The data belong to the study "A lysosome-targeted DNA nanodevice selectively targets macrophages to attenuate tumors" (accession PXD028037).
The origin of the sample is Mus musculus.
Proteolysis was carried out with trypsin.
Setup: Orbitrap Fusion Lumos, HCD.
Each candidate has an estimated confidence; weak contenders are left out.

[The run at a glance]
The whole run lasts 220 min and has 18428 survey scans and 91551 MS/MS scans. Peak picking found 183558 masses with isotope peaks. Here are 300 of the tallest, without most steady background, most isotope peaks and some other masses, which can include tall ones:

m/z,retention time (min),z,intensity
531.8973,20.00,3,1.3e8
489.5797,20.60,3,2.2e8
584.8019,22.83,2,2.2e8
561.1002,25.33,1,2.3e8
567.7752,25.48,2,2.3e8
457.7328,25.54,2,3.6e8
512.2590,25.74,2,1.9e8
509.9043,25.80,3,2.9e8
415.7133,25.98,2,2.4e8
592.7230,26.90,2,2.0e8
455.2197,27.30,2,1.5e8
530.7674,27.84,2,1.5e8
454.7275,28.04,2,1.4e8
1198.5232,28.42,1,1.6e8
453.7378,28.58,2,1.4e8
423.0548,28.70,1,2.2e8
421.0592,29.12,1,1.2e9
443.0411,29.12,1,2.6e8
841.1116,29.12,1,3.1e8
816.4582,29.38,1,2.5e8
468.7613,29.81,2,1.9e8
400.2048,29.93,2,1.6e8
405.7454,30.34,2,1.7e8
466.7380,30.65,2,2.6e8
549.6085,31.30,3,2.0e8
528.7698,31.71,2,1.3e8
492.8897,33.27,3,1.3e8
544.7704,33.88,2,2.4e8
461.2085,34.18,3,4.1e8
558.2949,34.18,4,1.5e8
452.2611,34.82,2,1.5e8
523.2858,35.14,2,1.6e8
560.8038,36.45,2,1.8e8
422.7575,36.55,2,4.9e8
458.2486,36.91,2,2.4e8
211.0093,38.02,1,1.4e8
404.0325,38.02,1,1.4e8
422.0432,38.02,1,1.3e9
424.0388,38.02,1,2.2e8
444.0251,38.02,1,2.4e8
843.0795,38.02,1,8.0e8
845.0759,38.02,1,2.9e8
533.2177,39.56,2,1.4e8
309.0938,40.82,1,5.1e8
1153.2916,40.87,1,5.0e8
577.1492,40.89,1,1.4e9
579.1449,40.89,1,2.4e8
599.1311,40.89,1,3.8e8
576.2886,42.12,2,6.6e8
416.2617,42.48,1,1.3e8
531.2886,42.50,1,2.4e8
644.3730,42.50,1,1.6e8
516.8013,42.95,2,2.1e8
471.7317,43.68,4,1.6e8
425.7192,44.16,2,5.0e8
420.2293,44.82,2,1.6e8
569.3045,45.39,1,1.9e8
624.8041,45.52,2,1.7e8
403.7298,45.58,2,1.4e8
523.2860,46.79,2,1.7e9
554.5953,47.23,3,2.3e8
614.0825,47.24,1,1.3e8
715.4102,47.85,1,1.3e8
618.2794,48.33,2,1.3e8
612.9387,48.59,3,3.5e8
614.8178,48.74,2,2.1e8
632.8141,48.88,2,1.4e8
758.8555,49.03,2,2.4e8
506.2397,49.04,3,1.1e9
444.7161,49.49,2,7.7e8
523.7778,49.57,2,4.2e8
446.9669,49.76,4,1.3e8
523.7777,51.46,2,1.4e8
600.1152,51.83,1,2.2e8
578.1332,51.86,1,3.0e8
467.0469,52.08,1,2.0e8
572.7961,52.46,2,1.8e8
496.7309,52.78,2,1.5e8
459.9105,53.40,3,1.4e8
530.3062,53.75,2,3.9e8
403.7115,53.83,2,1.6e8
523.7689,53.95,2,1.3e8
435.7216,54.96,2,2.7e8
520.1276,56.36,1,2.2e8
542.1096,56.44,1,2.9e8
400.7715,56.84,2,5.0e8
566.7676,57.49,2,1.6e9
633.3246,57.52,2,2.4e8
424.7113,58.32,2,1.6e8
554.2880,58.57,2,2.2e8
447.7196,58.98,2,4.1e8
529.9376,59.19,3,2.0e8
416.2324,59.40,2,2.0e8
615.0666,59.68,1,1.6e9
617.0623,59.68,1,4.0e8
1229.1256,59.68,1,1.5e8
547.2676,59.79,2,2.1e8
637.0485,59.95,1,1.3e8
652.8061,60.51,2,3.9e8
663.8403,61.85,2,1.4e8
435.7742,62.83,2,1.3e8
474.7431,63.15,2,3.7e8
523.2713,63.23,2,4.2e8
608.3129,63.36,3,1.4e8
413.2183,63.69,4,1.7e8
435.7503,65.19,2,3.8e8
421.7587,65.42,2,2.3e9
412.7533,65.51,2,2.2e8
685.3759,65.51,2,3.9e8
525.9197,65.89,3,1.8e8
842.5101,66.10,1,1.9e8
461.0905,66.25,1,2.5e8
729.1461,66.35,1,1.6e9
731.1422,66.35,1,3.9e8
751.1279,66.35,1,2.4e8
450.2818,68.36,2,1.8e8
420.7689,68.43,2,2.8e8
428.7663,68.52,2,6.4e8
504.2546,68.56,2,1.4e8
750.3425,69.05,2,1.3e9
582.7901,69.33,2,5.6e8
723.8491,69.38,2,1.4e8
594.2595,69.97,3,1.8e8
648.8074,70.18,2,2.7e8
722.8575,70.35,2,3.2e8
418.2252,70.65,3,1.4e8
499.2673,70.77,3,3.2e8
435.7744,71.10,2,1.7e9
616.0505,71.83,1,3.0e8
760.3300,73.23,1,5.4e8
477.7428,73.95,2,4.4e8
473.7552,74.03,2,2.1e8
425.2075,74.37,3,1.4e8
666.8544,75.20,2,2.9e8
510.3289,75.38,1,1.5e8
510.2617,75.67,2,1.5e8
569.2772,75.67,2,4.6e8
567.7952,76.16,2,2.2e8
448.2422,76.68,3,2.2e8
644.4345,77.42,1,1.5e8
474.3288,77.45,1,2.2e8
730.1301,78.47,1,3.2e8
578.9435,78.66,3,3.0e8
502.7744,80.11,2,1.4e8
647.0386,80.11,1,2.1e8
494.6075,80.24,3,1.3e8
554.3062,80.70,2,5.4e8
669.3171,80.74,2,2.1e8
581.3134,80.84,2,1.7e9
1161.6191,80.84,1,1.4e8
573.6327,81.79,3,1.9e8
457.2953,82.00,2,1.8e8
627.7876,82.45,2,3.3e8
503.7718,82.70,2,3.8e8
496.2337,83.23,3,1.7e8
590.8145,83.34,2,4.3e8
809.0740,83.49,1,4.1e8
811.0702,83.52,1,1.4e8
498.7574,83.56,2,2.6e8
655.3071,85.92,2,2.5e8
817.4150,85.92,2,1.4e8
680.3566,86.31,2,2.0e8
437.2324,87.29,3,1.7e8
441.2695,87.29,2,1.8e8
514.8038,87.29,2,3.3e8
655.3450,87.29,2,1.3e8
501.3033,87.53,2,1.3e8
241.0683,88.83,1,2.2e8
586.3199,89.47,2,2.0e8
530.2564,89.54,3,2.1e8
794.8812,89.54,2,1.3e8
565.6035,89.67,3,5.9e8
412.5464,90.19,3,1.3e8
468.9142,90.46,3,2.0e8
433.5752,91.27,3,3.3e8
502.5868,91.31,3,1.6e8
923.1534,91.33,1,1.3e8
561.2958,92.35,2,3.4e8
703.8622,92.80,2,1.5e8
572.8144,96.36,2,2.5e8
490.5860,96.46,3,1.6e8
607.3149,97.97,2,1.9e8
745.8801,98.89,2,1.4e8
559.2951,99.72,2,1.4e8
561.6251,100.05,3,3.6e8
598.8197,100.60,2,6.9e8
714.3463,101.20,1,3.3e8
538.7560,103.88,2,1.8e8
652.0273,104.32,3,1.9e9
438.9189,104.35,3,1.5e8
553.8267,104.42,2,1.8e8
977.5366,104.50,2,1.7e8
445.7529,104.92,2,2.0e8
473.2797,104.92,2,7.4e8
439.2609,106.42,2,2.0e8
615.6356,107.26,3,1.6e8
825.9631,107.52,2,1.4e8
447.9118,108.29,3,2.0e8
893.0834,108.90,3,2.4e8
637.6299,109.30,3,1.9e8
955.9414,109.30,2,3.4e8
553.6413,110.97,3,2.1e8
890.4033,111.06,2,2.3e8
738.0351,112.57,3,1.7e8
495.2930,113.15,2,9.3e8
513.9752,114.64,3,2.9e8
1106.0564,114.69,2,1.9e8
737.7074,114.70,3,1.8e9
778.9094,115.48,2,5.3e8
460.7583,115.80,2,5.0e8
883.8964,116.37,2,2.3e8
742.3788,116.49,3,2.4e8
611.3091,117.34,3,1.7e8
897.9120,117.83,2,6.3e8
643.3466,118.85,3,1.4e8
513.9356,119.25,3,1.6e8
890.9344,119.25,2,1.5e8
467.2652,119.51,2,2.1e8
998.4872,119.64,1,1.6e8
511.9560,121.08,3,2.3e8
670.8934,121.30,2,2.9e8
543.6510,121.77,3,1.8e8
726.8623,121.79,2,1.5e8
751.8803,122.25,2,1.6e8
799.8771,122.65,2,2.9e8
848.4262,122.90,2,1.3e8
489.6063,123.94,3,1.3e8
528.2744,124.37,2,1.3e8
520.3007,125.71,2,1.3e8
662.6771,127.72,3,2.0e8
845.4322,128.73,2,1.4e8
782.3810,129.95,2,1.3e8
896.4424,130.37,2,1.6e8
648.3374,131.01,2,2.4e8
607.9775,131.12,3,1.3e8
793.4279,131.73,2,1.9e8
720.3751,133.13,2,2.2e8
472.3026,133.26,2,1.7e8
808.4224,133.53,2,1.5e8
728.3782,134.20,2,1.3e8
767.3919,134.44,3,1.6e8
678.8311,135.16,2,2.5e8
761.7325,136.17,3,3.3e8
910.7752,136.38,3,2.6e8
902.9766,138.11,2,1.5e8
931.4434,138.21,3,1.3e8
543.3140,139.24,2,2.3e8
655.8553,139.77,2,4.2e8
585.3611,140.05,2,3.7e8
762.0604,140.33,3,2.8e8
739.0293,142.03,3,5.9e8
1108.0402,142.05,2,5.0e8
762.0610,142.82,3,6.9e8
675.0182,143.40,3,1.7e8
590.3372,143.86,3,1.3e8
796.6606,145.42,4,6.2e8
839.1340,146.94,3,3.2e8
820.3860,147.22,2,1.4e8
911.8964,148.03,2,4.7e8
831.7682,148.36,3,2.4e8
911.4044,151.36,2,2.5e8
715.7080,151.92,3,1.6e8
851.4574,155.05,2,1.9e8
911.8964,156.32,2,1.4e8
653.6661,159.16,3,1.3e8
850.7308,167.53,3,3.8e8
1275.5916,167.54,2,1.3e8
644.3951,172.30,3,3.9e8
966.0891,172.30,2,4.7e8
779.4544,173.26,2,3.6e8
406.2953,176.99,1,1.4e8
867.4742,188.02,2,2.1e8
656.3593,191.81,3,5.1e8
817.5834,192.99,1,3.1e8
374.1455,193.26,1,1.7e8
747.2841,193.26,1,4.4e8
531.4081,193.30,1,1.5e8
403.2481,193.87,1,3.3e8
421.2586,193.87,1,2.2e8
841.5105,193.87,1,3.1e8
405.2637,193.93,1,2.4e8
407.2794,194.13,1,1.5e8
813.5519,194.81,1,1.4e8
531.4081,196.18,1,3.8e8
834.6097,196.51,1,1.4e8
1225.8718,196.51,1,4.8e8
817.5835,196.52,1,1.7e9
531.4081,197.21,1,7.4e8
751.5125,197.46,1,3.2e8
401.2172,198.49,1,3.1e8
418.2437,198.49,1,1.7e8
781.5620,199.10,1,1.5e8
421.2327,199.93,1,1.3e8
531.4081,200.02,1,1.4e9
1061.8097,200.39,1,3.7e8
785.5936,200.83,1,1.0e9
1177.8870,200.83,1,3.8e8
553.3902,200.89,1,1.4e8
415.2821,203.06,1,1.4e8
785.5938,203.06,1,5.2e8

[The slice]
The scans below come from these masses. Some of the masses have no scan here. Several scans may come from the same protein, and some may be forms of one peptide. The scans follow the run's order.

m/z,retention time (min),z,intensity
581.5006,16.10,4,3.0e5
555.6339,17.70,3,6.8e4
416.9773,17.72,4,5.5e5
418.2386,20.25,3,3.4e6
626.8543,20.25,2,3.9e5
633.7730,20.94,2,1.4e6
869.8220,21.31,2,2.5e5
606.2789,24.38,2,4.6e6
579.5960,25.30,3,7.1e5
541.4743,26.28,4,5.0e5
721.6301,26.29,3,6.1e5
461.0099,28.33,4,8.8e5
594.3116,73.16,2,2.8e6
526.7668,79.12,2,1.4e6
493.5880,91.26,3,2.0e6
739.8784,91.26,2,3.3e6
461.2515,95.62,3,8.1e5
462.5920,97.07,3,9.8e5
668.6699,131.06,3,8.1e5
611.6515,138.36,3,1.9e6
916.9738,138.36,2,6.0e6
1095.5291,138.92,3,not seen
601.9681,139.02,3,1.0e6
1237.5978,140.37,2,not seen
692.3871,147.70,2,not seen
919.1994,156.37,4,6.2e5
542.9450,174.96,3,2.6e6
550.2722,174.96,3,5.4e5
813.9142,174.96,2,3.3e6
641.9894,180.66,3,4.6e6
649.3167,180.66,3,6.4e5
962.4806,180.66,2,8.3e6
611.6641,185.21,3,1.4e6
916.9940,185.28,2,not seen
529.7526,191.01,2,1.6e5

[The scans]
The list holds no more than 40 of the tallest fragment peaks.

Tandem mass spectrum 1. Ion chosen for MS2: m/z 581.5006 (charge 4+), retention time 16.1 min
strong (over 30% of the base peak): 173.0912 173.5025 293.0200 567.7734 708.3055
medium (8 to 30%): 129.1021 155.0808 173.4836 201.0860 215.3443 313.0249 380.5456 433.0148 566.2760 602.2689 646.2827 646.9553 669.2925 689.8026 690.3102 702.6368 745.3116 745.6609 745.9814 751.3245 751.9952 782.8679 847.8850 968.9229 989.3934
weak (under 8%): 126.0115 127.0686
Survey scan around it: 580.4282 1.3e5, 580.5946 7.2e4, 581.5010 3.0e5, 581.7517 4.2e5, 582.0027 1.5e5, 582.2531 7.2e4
Assigned peaks: none made
Candidate: not identified

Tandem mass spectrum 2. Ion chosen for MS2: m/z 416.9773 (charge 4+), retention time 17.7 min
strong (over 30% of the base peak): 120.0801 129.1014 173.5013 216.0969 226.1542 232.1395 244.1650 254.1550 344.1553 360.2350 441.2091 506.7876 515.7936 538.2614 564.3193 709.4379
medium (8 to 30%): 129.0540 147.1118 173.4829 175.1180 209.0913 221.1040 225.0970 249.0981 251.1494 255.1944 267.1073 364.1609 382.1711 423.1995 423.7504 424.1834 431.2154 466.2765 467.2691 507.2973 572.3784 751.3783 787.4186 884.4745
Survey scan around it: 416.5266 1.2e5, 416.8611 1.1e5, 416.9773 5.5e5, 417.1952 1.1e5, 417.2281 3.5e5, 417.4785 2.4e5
Assigned peaks: 147.11 (y1+ +K) | 244.17 (y2+ +P) | 572.38 (y5+ +LSK) | 709.44 (y6+ +H) | 423.75 (y7++ +H) | 467.27 (y8++ +S) | 515.79 (y9++ +P) | 564.32 (y10++ +P) | 216.10 (b2+ +SQ) | 344.16 (b3+ +Q) | 441.21 (b4+ +P) | 538.26 (b5+ +P) | 129.10 (y1-H2O+) | 226.15 (y2-H2O+) | 506.79 (y9-H2O++) | 423.20 (b4-H2O+) | 424.18 (b4-NH3+) | 751.38 (b14-NH3++) | 225.10 (internal SH) | 251.15 (internal HL) | 466.28 (internal HLSK)
Candidate: SQQPPPPSHHLSKPK
Assignment confidence: secure
Source protein: Adenylate cyclase type 7 (Adcy7, P51829)

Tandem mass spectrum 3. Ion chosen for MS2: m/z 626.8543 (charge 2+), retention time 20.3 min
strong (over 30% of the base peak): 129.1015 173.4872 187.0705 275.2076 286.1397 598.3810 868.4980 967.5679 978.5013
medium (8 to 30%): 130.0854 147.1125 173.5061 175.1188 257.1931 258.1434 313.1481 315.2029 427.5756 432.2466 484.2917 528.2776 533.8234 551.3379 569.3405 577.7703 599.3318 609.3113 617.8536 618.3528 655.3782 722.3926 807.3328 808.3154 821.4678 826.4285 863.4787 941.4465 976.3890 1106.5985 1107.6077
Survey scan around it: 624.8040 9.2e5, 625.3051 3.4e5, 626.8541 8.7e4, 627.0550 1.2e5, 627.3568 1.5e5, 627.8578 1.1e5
Assigned peaks: 147.11 (y1+ +K) | 275.21 (y2+ +K) | 655.38 (y6+) | 868.50 (y8+ +GR) | 967.57 (y9+ +V) | 484.29 (y9++) | 533.82 (y10++ +V) | 569.34 (y11++ +A) | 187.07 (b2+ +DA) | 286.14 (b3+ +V) | 863.48 (b9+) | 432.25 (b9++) | 978.50 (b10+ +D) | 1106.60 (b11+ +K) | 129.10 (y1-H2O+) | 130.09 (y1-NH3+) | 258.14 (a3+) | 617.85 (p-H2O++) | 618.35 (p-H2O++ M+1) | 1107.61 (b11+ M+1)
Candidate: DAVVGRPPADKK
Assignment confidence: secure
Source protein: Atlastin-3 (Atl3, Q91YH5)

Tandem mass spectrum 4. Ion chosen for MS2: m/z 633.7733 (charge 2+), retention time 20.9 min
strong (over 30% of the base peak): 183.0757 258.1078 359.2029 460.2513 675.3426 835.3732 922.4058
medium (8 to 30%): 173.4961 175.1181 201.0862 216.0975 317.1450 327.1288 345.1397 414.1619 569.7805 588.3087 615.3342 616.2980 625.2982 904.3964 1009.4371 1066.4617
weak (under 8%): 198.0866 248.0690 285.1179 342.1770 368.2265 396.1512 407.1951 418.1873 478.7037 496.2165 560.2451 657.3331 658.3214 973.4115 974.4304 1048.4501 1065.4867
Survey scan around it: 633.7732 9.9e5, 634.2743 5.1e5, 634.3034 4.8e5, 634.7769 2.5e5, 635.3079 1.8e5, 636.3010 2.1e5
Assigned peaks: 175.12 (y1+ +R) | 359.20 (y3+ +PS) | 460.25 (y4+ +T) | 588.31 (y5+ +Q) | 675.34 (y6+ +S) | 835.37 (y7+ +C(+57.02)) | 418.19 (y7++) | 922.41 (y8+ +S) | 1009.44 (y9+ +S) | 1066.46 (y10+ +G) | 201.09 (b2+ +(+42.01)-SA) | 258.11 (b3+ +G) | 345.14 (b4+ +S) | 342.18 (y3-NH3+) | 657.33 (y6-H2O+) | 658.32 (y6-NH3+) | 904.40 (y8-H2O+) | 496.22 (y9-H2O++) | 1048.45 (y10-H2O+) | 560.25 (y11-H2O++) | 183.08 (b2-H2O+) | 327.13 (b4-H2O+) | 414.16 (b5-H2O+) | 317.15 (a4+) | 198.09 (internal SQ-H2O) | 216.10 (internal SQ) | 248.07 (internal SC(+57.02))
Candidate: (+42.01)-SAGSSC(+57.02)SQTPSR
Assignment confidence: secure
Source protein: Eukaryotic translation initiation factor 4E-binding protein 1 (Eif4ebp1, Q60876)

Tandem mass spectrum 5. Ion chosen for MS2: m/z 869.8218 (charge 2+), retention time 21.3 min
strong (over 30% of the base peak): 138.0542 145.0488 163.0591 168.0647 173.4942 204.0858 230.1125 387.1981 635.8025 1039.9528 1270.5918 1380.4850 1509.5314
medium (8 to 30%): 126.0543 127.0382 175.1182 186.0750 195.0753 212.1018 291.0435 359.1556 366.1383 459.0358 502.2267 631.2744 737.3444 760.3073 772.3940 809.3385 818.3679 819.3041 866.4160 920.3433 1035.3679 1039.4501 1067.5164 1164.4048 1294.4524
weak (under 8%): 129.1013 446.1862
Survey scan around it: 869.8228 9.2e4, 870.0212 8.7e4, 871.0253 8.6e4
Assigned peaks: 175.12 (y1+ +R) | 387.20 (y3+ +PD) | 502.23 (y4+ +D) | 631.27 (y5+ +E) | 760.31 (y6+ +E) | 920.34 (y7+ +C(+57.02)) | 1035.37 (y8+ +D) | 1164.40 (y9+ +E) | 1380.49 (y11+ +SE) | 1509.53 (y12+ +E) | 230.11 (b2+ +TQ) | 359.16 (b3+ +E) | 446.19 (b4+ +S) | 819.30 (b7+ +EED) | 212.10 (b2-H2O+)
Candidate: TQESEEDC(+57.02)EEDPDR
Assignment confidence: secure
Source protein: Presenilin-2 (Psen2, Q61144)

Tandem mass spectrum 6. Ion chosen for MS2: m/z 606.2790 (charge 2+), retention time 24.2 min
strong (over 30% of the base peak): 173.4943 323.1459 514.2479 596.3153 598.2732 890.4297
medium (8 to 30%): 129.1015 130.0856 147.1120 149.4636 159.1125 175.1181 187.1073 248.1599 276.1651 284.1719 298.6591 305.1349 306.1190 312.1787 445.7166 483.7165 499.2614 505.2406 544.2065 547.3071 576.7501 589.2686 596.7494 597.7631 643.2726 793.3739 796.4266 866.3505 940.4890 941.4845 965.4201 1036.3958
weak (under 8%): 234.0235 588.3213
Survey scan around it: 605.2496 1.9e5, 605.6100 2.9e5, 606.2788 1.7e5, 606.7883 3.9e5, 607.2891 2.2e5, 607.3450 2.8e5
Assigned peaks: none made
Candidate: no peptide assigned

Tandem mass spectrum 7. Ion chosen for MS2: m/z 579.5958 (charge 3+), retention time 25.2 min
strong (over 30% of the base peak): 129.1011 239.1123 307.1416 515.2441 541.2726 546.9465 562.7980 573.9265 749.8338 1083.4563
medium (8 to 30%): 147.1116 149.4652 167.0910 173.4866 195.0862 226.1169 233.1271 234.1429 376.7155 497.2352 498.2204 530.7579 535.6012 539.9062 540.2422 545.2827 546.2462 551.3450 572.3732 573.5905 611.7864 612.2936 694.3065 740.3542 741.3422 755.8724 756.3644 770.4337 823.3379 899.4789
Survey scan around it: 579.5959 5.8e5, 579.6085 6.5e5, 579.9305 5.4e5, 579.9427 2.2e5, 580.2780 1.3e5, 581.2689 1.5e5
Assigned peaks: 147.11 (y1+ +K) | 307.14 (y2+ +C(+57.02)) | 823.34 (y6+) | 1083.46 (y8+ +PY) | 749.83 (y12++) | 239.11 (b2+ +TH) | 129.10 (y1-H2O+) | 573.59 (p-H2O+++) | 573.93 (p-H2O+++ M+1)
Candidate: THTGEKPYEC(+57.02)NIC(+57.02)K
Assignment confidence: probable
Source protein: Zinc finger and BTB domain-containing protein 7A (Zbtb7a, O88939)

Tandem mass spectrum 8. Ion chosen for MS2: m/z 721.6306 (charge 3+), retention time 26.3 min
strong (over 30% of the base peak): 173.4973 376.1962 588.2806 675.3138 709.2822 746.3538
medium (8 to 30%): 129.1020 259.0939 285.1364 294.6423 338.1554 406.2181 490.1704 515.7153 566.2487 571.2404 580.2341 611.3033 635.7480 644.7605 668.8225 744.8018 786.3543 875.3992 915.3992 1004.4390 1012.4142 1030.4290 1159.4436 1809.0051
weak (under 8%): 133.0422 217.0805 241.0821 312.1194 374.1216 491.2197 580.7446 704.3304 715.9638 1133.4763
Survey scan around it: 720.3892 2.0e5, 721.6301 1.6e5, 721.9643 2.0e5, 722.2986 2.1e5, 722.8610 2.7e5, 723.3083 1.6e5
Assigned peaks: 376.20 (y4+) | 491.22 (y5+ +D) | 588.28 (y6+ +P) | 294.64 (y6++) | 675.31 (y7+ +S) | 338.16 (y7++) | 746.35 (y8+ +A) | 875.40 (y9+ +E) | 1004.44 (y10+ +E) | 1133.48 (y11+ +E) | 285.14 (b2+ +HF) | 786.35 (b6+) | 915.40 (b7+ +E) | 1030.43 (b8+ +D) | 515.72 (b8++) | 1159.44 (b9+ +E) | 580.23 (b9++) | 644.76 (b10++ +E) | 709.28 (b11++ +E) | 744.80 (b12++ +A) | 571.24 (y6-NH3+) | 1012.41 (b8-H2O+) | 635.75 (b10-H2O++) | 715.96 (p-NH3+++) | 259.09 (internal EE) | 374.12 (internal DEE)
Candidate: HFKDEEEDEEEASPDGSGR
Assignment confidence: secure
Source protein: Zinc finger and BTB domain-containing protein 7A (Zbtb7a, O88939)

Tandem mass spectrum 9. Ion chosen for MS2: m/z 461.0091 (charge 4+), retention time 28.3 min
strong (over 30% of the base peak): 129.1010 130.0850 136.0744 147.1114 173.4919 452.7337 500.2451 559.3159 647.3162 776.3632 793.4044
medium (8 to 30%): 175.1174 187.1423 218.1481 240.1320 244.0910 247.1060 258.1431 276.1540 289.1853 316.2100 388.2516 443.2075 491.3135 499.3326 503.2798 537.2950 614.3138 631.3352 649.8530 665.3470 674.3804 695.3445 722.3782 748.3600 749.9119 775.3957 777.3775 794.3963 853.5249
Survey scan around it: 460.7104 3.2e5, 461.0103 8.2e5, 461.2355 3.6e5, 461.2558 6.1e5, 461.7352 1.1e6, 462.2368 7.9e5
Assigned peaks: 175.12 (y1+ +R) | 499.33 (y4+ +PVK) | 853.52 (y7+ +PKE) | 491.31 (y8++ +K) | 649.85 (y11++ +DSD) | 749.91 (y13++ +SL) | 187.14 (a2+)
Candidate: LTQSLDSDKPKEPVKR
Assignment confidence: probable
Source protein: Ras association (RalGDS/AF-6) and pleckstrin homology domains 1 (Raph1, F2Z3U3)

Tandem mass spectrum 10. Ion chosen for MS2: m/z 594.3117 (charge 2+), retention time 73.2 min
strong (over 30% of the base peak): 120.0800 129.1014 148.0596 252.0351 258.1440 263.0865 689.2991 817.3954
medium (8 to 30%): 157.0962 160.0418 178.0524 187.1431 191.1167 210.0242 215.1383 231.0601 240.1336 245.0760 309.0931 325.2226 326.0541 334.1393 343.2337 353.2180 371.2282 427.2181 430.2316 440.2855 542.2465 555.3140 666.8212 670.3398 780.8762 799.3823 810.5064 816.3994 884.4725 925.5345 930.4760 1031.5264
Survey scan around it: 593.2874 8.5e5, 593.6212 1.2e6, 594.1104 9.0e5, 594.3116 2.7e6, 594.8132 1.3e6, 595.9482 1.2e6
Assigned peaks: 148.06 (y1+ +E) | 263.09 (y2+ +D) | 689.30 (y6+) | 817.40 (y7+ +K) | 930.48 (y8+ +I) | 1031.53 (y9+ +T) | 157.10 (b2+ +GV) | 258.14 (b3+ +T) | 371.23 (b4+ +I) | 810.51 (b8+) | 925.53 (b9+ +D) | 245.08 (y2-H2O+) | 799.38 (y7-H2O+) | 240.13 (b3-H2O+) | 353.22 (b4-H2O+) | 129.10 (a2+) | 343.23 (a4+) | 187.14 (internal TI-CO) | 215.14 (internal TI) | 231.06 (internal DD) | 427.22 (internal PTID) | 440.29 (internal TIKP) | 542.25 (internal PTIDD)
Candidate: GVTIKPTIDDE
Assignment confidence: secure
Source protein: Eukaryotic translation initiation factor 2 subunit 3, Y-linked (Eif2s3y, Q9Z0N2)

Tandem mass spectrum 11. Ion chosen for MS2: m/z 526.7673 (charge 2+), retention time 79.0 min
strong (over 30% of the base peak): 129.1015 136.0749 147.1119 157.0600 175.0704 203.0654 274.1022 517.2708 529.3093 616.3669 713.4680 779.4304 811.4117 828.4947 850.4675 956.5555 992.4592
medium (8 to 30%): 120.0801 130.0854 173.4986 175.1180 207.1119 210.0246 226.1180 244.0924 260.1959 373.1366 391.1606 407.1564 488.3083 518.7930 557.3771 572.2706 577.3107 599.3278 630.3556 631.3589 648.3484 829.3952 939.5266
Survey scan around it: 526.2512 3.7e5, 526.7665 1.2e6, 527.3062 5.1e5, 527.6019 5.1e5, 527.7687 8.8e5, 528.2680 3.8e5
Assigned peaks: 147.11 (y1+ +K) | 260.20 (y2+ +I) | 488.31 (y4+ +DL) | 616.37 (y5+ +Q) | 779.43 (y6+ +Y) | 850.47 (y7+ +A) | 203.07 (b2+ +SD) | 274.10 (b3+ +A) | 129.10 (y1-H2O+) | 130.09 (y1-NH3+) | 175.07 (a2+) | 407.16 (internal YQD) | 136.07 (immonium Y)
Candidate: SDAYQDLIK
Assignment confidence: secure
Source protein: Tumor necrosis factor receptor superfamily member 6 (Fas, P25446)

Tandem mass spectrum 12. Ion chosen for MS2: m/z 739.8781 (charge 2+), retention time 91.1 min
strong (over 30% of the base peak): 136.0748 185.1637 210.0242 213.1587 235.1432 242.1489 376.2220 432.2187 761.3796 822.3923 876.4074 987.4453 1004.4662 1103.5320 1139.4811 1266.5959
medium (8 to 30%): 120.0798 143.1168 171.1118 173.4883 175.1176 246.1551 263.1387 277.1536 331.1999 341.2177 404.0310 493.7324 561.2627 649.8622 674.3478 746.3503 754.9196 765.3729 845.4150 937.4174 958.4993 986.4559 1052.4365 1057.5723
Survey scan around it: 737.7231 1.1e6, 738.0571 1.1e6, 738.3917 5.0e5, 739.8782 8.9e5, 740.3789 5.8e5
Assigned peaks: 175.12 (y1+ +R) | 246.16 (y2+ +A) | 432.22 (y4+ +GE) | 561.26 (y5+ +E) | 674.35 (y6+ +L) | 761.38 (y7+ +S) | 876.41 (y8+ +D) | 1004.47 (y9+ +Q) | 1103.53 (y10+ +V) | 1266.60 (y11+ +Y) | 213.16 (b2+ +VL) | 376.22 (b3+ +Y) | 986.46 (y9-H2O+) | 987.45 (y9-NH3+) | 493.73 (y9-H2O++) | 185.16 (a2+) | 235.14 (internal YV-CO) | 263.14 (internal YV) | 277.15 (internal LY) | 136.07 (immonium Y)
Candidate: VLYVQDSLEGEAR
Assignment confidence: secure
Source protein: Prolyl endopeptidase (Prep, Q9QUR6)

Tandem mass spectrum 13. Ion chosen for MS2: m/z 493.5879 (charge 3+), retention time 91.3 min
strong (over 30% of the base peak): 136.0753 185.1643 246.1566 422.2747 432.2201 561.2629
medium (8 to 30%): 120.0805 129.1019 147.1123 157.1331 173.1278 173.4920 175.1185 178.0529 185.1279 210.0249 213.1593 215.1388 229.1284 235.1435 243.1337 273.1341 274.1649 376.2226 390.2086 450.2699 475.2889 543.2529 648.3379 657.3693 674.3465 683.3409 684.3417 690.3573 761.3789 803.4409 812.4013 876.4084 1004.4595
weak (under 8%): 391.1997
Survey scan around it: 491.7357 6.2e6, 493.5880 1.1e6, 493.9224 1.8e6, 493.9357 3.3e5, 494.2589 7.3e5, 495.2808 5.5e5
The same neutral mass as scan 12, at another charge and at about the same time. Shared peaks include scan 12's y1+, y2+, y4+, y5+, y6+, y7+, y8+ and y9+.
Assigned peaks: 175.12 (y1+ +R) | 246.16 (y2+ +A) | 432.22 (y4+ +GE) | 561.26 (y5+ +E) | 674.35 (y6+ +L) | 761.38 (y7+ +S) | 876.41 (y8+ +D) | 1004.46 (y9+ +Q) | 213.16 (b2+ +VL) | 376.22 (b3+ +Y) | 475.29 (b4+ +V) | 229.13 (y2-NH3+) | 543.25 (y5-H2O+) | 185.16 (a2+) | 215.14 (internal LE-CO) | 243.13 (internal LE) | 391.20 (internal YVQ) | 136.08 (immonium Y)
Candidate: VLYVQDSLEGEAR
Assignment confidence: secure
Source protein: Prolyl endopeptidase (Prep, Q9QUR6)

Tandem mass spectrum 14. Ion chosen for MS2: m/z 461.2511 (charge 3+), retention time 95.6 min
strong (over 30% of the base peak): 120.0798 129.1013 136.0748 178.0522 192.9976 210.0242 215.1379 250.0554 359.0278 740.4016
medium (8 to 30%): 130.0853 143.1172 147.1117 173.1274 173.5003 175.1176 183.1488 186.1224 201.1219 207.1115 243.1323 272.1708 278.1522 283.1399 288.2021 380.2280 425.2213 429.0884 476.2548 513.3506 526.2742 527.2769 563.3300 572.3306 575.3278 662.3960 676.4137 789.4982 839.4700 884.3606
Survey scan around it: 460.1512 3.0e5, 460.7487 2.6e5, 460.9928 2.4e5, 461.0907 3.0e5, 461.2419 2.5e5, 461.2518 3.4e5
Assigned peaks: 147.11 (y1+ +K) | 278.15 (y2+ +M) | 425.22 (y3+ +F) | 526.27 (y4+ +T) | 740.40 (y6+ +TI) | 839.47 (y7+ +V) | 243.13 (b2+ +LE) | 129.10 (y1-H2O+) | 130.09 (y1-NH3+) | 215.14 (a2+) | 120.08 (immonium F)
Candidate: LEDGKVTITFMK
Assignment confidence: secure
Source protein: Serine/threonine-protein phosphatase 5 (Ppp5c, Q60676)

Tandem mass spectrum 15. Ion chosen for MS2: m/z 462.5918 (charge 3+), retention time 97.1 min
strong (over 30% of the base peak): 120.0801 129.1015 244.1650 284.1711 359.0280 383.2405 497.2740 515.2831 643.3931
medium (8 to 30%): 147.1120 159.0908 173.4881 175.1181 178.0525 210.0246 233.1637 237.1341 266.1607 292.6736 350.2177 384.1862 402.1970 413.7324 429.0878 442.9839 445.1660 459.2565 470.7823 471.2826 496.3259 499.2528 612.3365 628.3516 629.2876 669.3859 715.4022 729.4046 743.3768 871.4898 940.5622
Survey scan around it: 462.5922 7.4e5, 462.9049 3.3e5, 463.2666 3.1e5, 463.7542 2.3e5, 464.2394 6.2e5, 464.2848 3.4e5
Assigned peaks: 147.11 (y1+ +K) | 284.17 (y2+ +H) | 383.24 (y3+ +V) | 496.33 (y4+ +I) | 643.39 (y5+ +F) | 871.49 (y7+ +PM) | 402.20 (b4+) | 515.28 (b5+ +I) | 612.34 (b6+ +P) | 743.38 (b7+ +M) | 129.10 (y1-H2O+) | 266.16 (y2-H2O+) | 384.19 (b4-H2O+) | 497.27 (b5-H2O+) | 237.13 (internal VH) | 350.22 (internal IVH) | 120.08 (immonium F)
Candidate: DGTKIPMFIVHK
Assignment confidence: secure
Source protein: Prolyl endopeptidase (Prep, Q9QUR6)

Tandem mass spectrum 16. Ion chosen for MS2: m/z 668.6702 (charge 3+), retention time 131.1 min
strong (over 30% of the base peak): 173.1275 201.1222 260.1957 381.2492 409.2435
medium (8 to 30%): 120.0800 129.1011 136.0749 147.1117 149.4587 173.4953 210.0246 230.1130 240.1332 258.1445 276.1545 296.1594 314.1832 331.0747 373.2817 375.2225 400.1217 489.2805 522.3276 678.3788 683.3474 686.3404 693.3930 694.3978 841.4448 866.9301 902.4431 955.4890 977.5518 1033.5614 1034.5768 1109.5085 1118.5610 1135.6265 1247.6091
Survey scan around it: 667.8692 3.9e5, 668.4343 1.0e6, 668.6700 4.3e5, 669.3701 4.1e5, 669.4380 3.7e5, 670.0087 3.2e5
Assigned peaks: 147.11 (y1+ +K) | 276.15 (y2+ +E) | 375.22 (y3+ +V) | 678.38 (y6+ +GFV) | 841.44 (y7+ +Y) | 955.49 (y8+ +N) | 1118.56 (y9+ +Y) | 1247.61 (y10+ +E) | 866.93 (y14++) | 902.44 (y15++ +A) | 201.12 (b2+ +SL) | 129.10 (y1-H2O+) | 258.14 (y2-H2O+) | 173.13 (a2+) | 120.08 (immonium F) | 136.07 (immonium Y)
Candidate: SLADIEKEYNYGFVVEK
Assignment confidence: secure
Source protein: Multivesicular body subunit 12A (Mvb12a, Q78HU3)

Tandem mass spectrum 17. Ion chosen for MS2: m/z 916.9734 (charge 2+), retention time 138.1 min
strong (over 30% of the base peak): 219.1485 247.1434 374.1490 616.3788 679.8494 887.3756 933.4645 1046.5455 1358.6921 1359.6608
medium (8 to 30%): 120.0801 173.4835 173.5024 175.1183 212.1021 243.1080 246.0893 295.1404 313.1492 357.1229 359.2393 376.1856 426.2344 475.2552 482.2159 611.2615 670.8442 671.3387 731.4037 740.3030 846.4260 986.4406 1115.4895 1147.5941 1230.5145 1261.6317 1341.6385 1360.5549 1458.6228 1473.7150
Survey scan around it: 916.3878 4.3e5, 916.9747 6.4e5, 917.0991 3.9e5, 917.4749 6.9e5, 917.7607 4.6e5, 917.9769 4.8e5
Assigned peaks: 175.12 (y1+ +R) | 359.24 (y3+ +AL) | 616.38 (y6+ +GTV) | 731.40 (y7+ +D) | 846.43 (y8+ +D) | 933.46 (y9+ +S) | 1046.55 (y10+ +L) | 1147.59 (y11+ +T) | 1261.63 (y12+ +N) | 1358.69 (y13+ +P) | 679.85 (y13++) | 1473.72 (y14+ +D) | 247.14 (b2+ +VF) | 475.26 (b4+ +LD) | 670.84 (y13-H2O++) | 671.34 (y13-NH3++) | 219.15 (a2+) | 212.10 (internal PN) | 295.14 (internal PNT-H2O) | 313.15 (internal PNT) | 376.19 (internal FLD) | 426.23 (internal PNTL) | 120.08 (immonium F)
Candidate: VFLDPNTLSDDGTVALR
Assignment confidence: secure
Source protein: Prolyl endopeptidase (Prep, Q9QUR6)
Probable co-eluting peptide: MNQVEDEVFEEFC(+57.02)R (2+, m/z 916.39): 246.09 (b2+) | 374.15 (b3+) | 482.22 (y3+) | 611.26 (y4+) | 740.30 (y5+) | 887.38 (y6+) | 986.44 (y7+) | 1230.51 (y9+) | 1458.62 (y11+)

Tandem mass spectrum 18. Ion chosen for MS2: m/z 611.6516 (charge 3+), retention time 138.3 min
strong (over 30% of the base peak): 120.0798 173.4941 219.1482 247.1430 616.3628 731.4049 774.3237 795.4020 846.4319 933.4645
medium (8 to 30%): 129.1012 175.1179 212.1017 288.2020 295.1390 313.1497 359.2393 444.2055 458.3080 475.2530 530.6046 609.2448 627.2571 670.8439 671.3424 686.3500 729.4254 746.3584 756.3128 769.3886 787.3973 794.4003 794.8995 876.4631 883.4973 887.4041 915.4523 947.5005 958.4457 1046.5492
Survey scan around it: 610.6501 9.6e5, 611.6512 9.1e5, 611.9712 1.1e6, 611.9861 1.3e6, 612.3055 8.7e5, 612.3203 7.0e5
The same neutral mass as scan 17, at another charge and at about the same time. The peaks in common include that scan's b2+, b4+, y1+, y3+, y7+, y8+, y9+ and y10+.
Assigned peaks: 175.12 (y1+ +R) | 288.20 (y2+ +L) | 359.24 (y3+ +A) | 458.31 (y4+ +V) | 731.40 (y7+ +DGT) | 846.43 (y8+ +D) | 933.46 (y9+ +S) | 1046.55 (y10+ +L) | 247.14 (b2+ +VF) | 475.25 (b4+ +LD) | 686.35 (b6+ +PN) | 787.40 (b7+ +T) | 915.45 (y9-H2O+) | 670.84 (y13-H2O++) | 671.34 (y13-NH3++) | 769.39 (b7-H2O+) | 219.15 (a2+) | 212.10 (internal PN) | 295.14 (internal PNT-H2O) | 313.15 (internal PNT) | 120.08 (immonium F)
Candidate: VFLDPNTLSDDGTVALR
Assignment confidence: secure
Source protein: Prolyl endopeptidase (Prep, Q9QUR6)
Probable co-eluting peptide: HGMEATFLAM(+15.99)LGLQGNK (3+, m/z 611.97): 627.26 (b6+) | 729.43 (y7+) | 774.32 (b7+) | 876.46 (y8+) | 887.40 (b8+) | 947.50 (y9+) | 958.45 (b9+)

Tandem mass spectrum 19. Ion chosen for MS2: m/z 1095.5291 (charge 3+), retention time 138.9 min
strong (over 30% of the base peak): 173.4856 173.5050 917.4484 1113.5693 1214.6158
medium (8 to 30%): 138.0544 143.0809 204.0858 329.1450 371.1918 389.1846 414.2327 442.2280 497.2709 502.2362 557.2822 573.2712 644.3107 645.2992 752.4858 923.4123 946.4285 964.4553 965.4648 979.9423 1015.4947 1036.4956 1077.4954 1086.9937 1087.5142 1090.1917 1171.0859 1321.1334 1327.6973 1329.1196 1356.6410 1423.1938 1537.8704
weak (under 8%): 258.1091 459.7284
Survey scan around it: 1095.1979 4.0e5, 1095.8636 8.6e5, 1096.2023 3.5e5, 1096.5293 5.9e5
Assigned peaks: 917.45 (y8+) | 1113.57 (y10+ +PV) | 557.28 (y10++) | 1214.62 (y11+ +T) | 1327.70 (y12+ +L) | 1321.13 (y23++) | 1356.64 (y24++ +A) | 143.08 (b2+ +AA) | 329.15 (b4+ +AD) | 442.23 (b5+ +L) | 573.27 (b6+ +M) | 644.31 (b7+ +A) | 645.30 (y5-NH3+) | 1077.50 (b20-H2O++) | 414.23 (a5+) | 258.11 (internal AAD) | 371.19 (internal AADL)
Candidate: AAADLMAYC(+57.02)EAHAKEDPLLTPVPASENPFR
Assignment confidence: probable
Source protein: Guanine nucleotide-binding protein G(I)/G(S)/G(O) subunit gamma-2 (Gng2, P63213)

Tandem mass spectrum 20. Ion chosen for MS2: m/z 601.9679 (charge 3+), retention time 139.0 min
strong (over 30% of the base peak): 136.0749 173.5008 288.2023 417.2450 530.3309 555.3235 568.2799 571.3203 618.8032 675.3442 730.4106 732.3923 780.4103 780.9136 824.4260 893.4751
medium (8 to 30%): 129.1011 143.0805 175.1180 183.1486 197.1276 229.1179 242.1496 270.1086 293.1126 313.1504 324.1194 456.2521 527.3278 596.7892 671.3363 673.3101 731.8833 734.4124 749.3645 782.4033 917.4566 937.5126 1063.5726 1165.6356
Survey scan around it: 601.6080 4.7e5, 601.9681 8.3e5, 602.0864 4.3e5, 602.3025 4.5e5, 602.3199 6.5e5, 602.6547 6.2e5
Assigned peaks: none made
Candidate: unassigned

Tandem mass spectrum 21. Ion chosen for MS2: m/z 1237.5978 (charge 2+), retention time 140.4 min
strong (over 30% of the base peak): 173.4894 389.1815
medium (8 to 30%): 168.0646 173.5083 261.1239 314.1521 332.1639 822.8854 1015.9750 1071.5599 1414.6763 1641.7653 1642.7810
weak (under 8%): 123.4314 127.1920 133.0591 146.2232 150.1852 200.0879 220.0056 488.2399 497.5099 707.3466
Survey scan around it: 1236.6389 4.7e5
Assigned peaks: none made
Candidate: none found

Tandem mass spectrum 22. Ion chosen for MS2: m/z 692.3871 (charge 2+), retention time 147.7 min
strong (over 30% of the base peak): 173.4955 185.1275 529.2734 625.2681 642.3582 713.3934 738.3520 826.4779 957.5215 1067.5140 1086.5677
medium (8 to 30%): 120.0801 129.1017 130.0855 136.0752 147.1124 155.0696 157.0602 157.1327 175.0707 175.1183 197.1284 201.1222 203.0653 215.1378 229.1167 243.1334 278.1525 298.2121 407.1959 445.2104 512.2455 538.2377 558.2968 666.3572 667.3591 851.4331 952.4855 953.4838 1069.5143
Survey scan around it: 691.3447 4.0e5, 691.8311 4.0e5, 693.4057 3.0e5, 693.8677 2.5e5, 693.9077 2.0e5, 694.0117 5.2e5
Assigned peaks: 175.12 (y1+ +R) | 529.27 (y4+ +PQE) | 642.36 (y5+ +L) | 713.39 (y6+ +A) | 826.48 (y7+ +L) | 957.52 (y8+ +M) | 1086.57 (y9+ +E) | 185.13 (b2+ +LA) | 298.21 (b3+ +L) | 558.30 (b5+ +EM) | 512.25 (y4-NH3+) | 157.13 (a2+) | 215.14 (internal LE-CO) | 243.13 (internal LE) | 445.21 (internal ALEM)
Candidate: LALEMLALPQER
Assignment confidence: secure
Source protein: Liprin-beta-2 (Ppfibp2, O35711)

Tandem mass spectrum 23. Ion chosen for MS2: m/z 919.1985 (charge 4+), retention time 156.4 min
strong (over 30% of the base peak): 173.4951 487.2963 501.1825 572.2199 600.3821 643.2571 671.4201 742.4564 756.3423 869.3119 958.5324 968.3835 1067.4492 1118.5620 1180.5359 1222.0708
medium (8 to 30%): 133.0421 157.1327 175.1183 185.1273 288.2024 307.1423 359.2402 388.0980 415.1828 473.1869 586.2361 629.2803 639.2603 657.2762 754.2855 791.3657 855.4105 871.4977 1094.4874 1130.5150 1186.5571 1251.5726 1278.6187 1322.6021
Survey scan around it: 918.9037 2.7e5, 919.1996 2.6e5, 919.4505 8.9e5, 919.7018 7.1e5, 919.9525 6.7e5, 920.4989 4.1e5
Assigned peaks: 175.12 (y1+ +R) | 288.20 (y2+ +I) | 359.24 (y3+ +A) | 487.30 (y4+ +Q) | 600.38 (y5+ +L) | 671.42 (y6+ +A) | 742.46 (y7+ +A) | 871.50 (y8+ +E) | 958.53 (y9+ +S) | 1118.56 (y10+ +C(+57.02)) | 185.13 (b2+ +LA) | 415.18 (b4+ +DD) | 629.28 (b6+ +VD) | 1094.49 (b21++) | 1186.56 (b23++ +LA) | 791.37 (b23+++) | 1222.07 (b24++ +A) | 1278.62 (b25++ +L) | 157.13 (a2+) | 133.04 (immonium C(cam))
Candidate: LADDVDLEQVAN(+0.98)ETHGHVGADLAALC(+57.02)SEAALQAIR
Assignment confidence: favoured
Alternative assignments: LADDVDLEQ(+0.98)VANETHGHVGADLAALC(+57.02)SEAALQAIR (outside chance)
Source protein: Transitional endoplasmic reticulum ATPase (Vcp, Q01853)

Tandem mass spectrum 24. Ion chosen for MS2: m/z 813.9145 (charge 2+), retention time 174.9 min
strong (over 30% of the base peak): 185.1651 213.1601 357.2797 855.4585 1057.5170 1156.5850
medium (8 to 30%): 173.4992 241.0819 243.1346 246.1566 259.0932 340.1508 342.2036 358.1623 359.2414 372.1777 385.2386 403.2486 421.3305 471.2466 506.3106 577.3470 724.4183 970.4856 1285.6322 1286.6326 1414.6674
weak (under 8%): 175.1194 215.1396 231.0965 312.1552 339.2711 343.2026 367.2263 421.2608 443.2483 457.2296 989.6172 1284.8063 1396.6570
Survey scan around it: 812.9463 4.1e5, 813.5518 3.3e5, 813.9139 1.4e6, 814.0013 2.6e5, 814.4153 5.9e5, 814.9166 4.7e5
Assigned peaks: 175.12 (y1+ +R) | 246.16 (y2+ +A) | 359.24 (y3+ +I) | 506.31 (y4+ +F) | 577.35 (y5+ +A) | 724.42 (y6+ +F) | 855.46 (y7+ +M) | 970.49 (y8+ +D) | 1057.52 (y9+ +S) | 1156.59 (y10+ +V) | 1285.63 (y11+ +E) | 1414.67 (y12+ +E) | 213.16 (b2+ +VI) | 342.20 (b3+ +E) | 471.25 (b4+ +E) | 1396.66 (y12-H2O+) | 185.17 (a2+) | 443.25 (a4+) | 215.14 (internal IE-CO) | 231.10 (internal EE-CO) | 241.08 (internal EE-H2O) | 243.13 (internal IE) | 259.09 (internal EE) | 340.15 (internal EEV-H2O) | 358.16 (internal EEV) | 372.18 (internal IEE) | 1286.63 (y11+ M+1)
Candidate: VIEEVSDMFAFIAR
Assignment confidence: secure
Source protein: Prolyl endopeptidase (Prep, Q9QUR6)

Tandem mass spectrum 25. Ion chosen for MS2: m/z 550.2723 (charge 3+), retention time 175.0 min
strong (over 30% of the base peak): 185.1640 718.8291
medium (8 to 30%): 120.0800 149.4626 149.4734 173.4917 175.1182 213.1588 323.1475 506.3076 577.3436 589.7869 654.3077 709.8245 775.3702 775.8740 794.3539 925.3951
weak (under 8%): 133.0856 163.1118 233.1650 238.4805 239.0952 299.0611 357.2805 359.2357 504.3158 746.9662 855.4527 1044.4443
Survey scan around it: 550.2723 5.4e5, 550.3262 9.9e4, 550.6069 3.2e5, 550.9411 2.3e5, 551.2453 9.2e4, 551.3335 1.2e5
Against scan 24, this peptide measures about 21.98 Da heavier. Recurring here: that scan's b2+, y1+, y3+, y4+, y5+ and y7+.
Assigned peaks: 175.12 (y1+ +R) | 359.24 (y3+ +IA) | 506.31 (y4+ +F) | 577.34 (y5+ +A) | 855.45 (y7+ +MF) | 589.79 (y10++ +VSD(+21.98)) | 654.31 (y11++ +E) | 718.83 (y12++ +E) | 775.37 (y13++ +I) | 213.16 (b2+ +VI) | 794.35 (b7+) | 925.40 (b8+ +M) | 709.82 (y12-H2O++) | 185.16 (a2+) | 120.08 (immonium F) | 775.87 (y13++ M+1)
Candidate: VIEEVSDMFAFIAR plus a sodium ion in place of a proton (+21.982 Da), site not determined
Assignment confidence: probable
Source protein: Prolyl endopeptidase (Prep, Q9QUR6)

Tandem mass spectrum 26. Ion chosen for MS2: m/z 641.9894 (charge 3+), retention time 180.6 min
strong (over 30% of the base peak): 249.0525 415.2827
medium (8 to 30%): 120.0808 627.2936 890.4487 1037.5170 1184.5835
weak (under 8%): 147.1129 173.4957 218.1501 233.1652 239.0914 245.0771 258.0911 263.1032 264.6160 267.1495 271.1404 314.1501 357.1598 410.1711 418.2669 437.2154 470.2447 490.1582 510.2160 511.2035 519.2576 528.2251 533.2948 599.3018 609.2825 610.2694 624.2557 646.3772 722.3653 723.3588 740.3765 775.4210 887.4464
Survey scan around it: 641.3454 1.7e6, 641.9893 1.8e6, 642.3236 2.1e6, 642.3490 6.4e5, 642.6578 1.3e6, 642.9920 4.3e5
Assigned peaks: 147.11 (y1+ +K) | 218.15 (y2+ +A) | 418.27 (y4+ +SI) | 533.29 (y5+ +D) | 267.15 (y5++) | 646.38 (y6+ +L) | 775.42 (y7+ +E) | 890.45 (y8+ +D) | 1037.52 (y9+ +F) | 519.26 (y9++) | 1184.58 (y10+ +F) | 271.14 (b3+ +QAA) | 528.23 (b5+ +PC(+57.02)) | 627.29 (b6+ +V) | 740.38 (b7+ +L) | 887.45 (b8+ +F) | 437.22 (y8-NH3++) | 510.22 (b5-H2O+) | 609.28 (b6-H2O+) | 610.27 (b6-NH3+) | 722.37 (b7-H2O+) | 599.30 (a6+) | 357.16 (internal PC(+57.02)V) | 410.17 (internal FFD) | 470.24 (internal PC(+57.02)VL) | 120.08 (immonium F)
Candidate: QAAPC(+57.02)VLFFDELDSIAK
Assignment confidence: secure
Source protein: Transitional endoplasmic reticulum ATPase (Vcp, Q01853)

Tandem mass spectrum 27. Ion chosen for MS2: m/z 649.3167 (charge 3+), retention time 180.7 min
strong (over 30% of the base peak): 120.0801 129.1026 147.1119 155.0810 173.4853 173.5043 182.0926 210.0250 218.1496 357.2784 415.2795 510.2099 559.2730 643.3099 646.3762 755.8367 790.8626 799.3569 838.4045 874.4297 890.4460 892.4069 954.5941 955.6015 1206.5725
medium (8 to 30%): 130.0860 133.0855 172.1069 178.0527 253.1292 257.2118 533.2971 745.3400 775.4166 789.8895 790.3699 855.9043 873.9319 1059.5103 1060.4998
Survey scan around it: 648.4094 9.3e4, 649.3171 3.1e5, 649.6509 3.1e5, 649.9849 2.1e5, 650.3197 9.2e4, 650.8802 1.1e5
Against scan 26, this peptide measures about 21.98 Da heavier. The peaks in common include that scan's y1+, y2+, y5+, y6+ and y7+. Shifted by that mass: scan 26's y9+ to 1059.51, y10+ to 1206.57.
Assigned peaks: 147.11 (y1+ +K) | 218.15 (y2+ +A) | 533.30 (y5+ +DSI) | 646.38 (y6+ +L) | 775.42 (y7+ +E) | 1059.51 (y9+ +FD(+21.98)) | 1206.57 (y10+ +F) | 789.89 (y13++ +C(+57.02)VL) | 838.40 (y14++ +P) | 559.27 (y14+++) | 873.93 (y15++ +A) | 129.10 (y1-H2O+) | 130.09 (y1-NH3+) | 182.09 (b2-H2O+) | 253.13 (b3-H2O+) | 510.21 (b5-H2O+) | 172.11 (a2+) | 643.31 (p-H2O+++) | 120.08 (immonium F) | 874.43 (y15++ M+1)
Candidate: QAAPC(+57.02)VLFFDELDSIAK, carrying a sodium ion in place of a proton (+21.982 Da) at an undetermined site
Assignment confidence: probable
Source protein: Transitional endoplasmic reticulum ATPase (Vcp, Q01853)

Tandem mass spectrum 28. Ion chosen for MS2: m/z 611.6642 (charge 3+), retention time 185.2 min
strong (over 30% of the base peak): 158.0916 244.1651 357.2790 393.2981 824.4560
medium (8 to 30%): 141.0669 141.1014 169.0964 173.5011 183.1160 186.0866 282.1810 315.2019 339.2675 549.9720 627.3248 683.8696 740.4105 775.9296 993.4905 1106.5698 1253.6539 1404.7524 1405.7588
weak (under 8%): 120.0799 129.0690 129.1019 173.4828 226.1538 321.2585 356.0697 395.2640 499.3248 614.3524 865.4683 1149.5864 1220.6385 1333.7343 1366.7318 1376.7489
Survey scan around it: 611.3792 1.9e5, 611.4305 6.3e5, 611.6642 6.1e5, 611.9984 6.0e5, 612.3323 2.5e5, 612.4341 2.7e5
Assigned peaks: 244.17 (y2+ +PK) | 315.20 (y3+ +A) | 499.32 (y5+ +AI) | 614.35 (y6+ +D) | 993.49 (y9+ +DE(+21.98)L) | 1253.65 (y11+ +FI) | 627.32 (y11++) | 1366.73 (y12+ +I) | 683.87 (y12++) | 740.41 (y13++ +I) | 775.93 (y14++ +A) | 824.46 (y15++ +P) | 549.97 (y15+++) | 186.09 (b2+ +NA) | 1106.57 (b10+) | 129.10 (y1-H2O+) | 226.15 (y2-H2O+) | 158.09 (a2+) | 141.10 (internal AP-CO) | 169.10 (internal AP) | 282.18 (internal PAI) | 395.26 (internal PAII) | 120.08 (immonium F)
Candidate: NAPAIIFIDELDAIAPK, carrying a sodium ion in place of a proton (+21.982 Da) at an undetermined site
Assignment confidence: probable
Source protein: Transitional endoplasmic reticulum ATPase (Vcp, Q01853)

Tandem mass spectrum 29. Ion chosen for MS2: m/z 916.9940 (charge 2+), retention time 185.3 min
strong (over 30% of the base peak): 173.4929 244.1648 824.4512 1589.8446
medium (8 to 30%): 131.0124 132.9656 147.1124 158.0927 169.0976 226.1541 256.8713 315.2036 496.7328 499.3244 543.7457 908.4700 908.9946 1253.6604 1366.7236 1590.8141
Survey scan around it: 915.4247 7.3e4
Assigned peaks: 147.11 (y1+ +K) | 244.16 (y2+ +P) | 315.20 (y3+ +A) | 499.32 (y5+ +AI) | 1253.66 (y11+) | 1366.72 (y12+ +I) | 824.45 (y15++ +PAI) | 1589.84 (b15+) | 226.15 (y2-H2O+) | 158.09 (a2+) | 908.47 (p-NH3++) | 169.10 (internal AP)
Candidate: NAPAIIFIDELDAIAPK + a sodium ion in place of a proton (+21.982 Da) (site open)
Assignment confidence: uncertain
Source protein: Transitional endoplasmic reticulum ATPase (Vcp, Q01853), if the peptide is right

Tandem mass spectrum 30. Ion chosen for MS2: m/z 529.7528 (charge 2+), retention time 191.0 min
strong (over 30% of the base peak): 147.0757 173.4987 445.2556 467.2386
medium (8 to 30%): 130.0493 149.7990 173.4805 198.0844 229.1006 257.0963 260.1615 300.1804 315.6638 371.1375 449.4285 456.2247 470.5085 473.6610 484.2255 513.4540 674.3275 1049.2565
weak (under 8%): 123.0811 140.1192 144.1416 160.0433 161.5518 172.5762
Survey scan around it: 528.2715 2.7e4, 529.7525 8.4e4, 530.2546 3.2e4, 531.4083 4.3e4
Assigned peaks: 147.08 (y1+ +Q) | 260.16 (y2+ +I) | 257.10 (b2+ +C(+39.99)L) | 371.14 (b3+ +N) | 484.23 (b4+ +I) | 130.05 (y1-NH3+) | 229.10 (a2+)
Candidate: C(+39.99)LNIEWIQ
Assignment confidence: favoured
Source protein: Prolyl endopeptidase (Prep, Q9QUR6), if the peptide is right

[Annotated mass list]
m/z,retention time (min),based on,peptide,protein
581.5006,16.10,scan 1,unassigned,-
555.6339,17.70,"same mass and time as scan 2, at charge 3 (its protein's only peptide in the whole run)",SQQPPPPSHHLSKPK,Adcy7 (rests on one peptide)
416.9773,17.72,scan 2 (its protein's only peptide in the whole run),SQQPPPPSHHLSKPK,Adcy7 (rests on one peptide)
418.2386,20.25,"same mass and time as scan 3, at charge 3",DAVVGRPPADKK,Atl3
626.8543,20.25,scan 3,DAVVGRPPADKK,Atl3
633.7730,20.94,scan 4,(+42.01)-SAGSSC(+57.02)SQTPSR,Eif4ebp1
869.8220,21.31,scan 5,TQESEEDC(+57.02)EEDPDR,Psen2
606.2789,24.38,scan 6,unassigned,-
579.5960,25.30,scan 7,THTGEKPYEC(+57.02)NIC(+57.02)K,Zbtb7a
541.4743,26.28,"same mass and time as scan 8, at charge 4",HFKDEEEDEEEASPDGSGR,Zbtb7a
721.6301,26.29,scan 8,HFKDEEEDEEEASPDGSGR,Zbtb7a
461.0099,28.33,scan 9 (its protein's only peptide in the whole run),LTQSLDSDKPKEPVKR,Raph1 (rests on one peptide)
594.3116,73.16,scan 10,GVTIKPTIDDE,Eif2s3y
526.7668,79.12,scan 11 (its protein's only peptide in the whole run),SDAYQDLIK,Fas (rests on one peptide)
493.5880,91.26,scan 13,VLYVQDSLEGEAR,Prep
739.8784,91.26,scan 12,VLYVQDSLEGEAR,Prep
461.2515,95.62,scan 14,LEDGKVTITFMK,Ppp5c
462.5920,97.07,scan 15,DGTKIPMFIVHK,Prep
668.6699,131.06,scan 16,SLADIEKEYNYGFVVEK,Mvb12a
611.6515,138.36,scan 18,VFLDPNTLSDDGTVALR,Prep
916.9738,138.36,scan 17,VFLDPNTLSDDGTVALR,Prep
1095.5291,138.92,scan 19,AAADLMAYC(+57.02)EAHAKEDPLLTPVPASENPFR,Gng2
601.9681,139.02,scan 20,unassigned,-
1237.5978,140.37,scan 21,unassigned,-
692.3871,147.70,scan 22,LALEMLALPQER,Ppfibp2
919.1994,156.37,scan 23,LADDVDLEQVAN(+0.98)ETHGHVGADLAALC(+57.02)SEAALQAIR (site uncertain),Vcp
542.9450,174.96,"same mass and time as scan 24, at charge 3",VIEEVSDMFAFIAR,Prep
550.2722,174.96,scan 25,VIEEVSDMFAFIAR + a sodium ion in place of a proton (+21.982 Da) (site open),Prep
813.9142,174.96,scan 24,VIEEVSDMFAFIAR,Prep
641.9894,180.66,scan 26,QAAPC(+57.02)VLFFDELDSIAK,Vcp
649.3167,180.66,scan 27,"QAAPC(+57.02)VLFFDELDSIAK, carrying a sodium ion in place of a proton (+21.982 Da) at an undetermined site",Vcp
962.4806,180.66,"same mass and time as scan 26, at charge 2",QAAPC(+57.02)VLFFDELDSIAK,Vcp
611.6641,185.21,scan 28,NAPAIIFIDELDAIAPK + a sodium ion in place of a proton (+21.982 Da) (site open),Vcp
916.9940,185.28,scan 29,NAPAIIFIDELDAIAPK with a sodium ion in place of a proton (+21.982 Da); the site is not settled (only a guess),"Vcp, if the peptide is right"
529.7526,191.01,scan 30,C(+39.99)LNIEWIQ (uncertain),"Prep, if the peptide is right"

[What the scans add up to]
- Scans 7 and 8: 2 peptides of Zinc finger and BTB domain-containing protein 7A (Zbtb7a, O88939). These scans cover residues 397-410 and 525-543 of its 569 residues.
- Scans 12, 13, 15, 17, 18, 24 and 25: 4 peptides of Prolyl endopeptidase (Prep, Q9QUR6). These scans cover residues 99-128, 446-457 and 689-702 of its 710 residues. Scan 30 may belong here too.
- Scans 23, 26, 27 and 28: 3 peptides of Transitional endoplasmic reticulum ATPase (Vcp, Q01853). These scans cover residues 296-312, 390-424 and 568-584 of its 806 residues. Scan 29 may belong here too.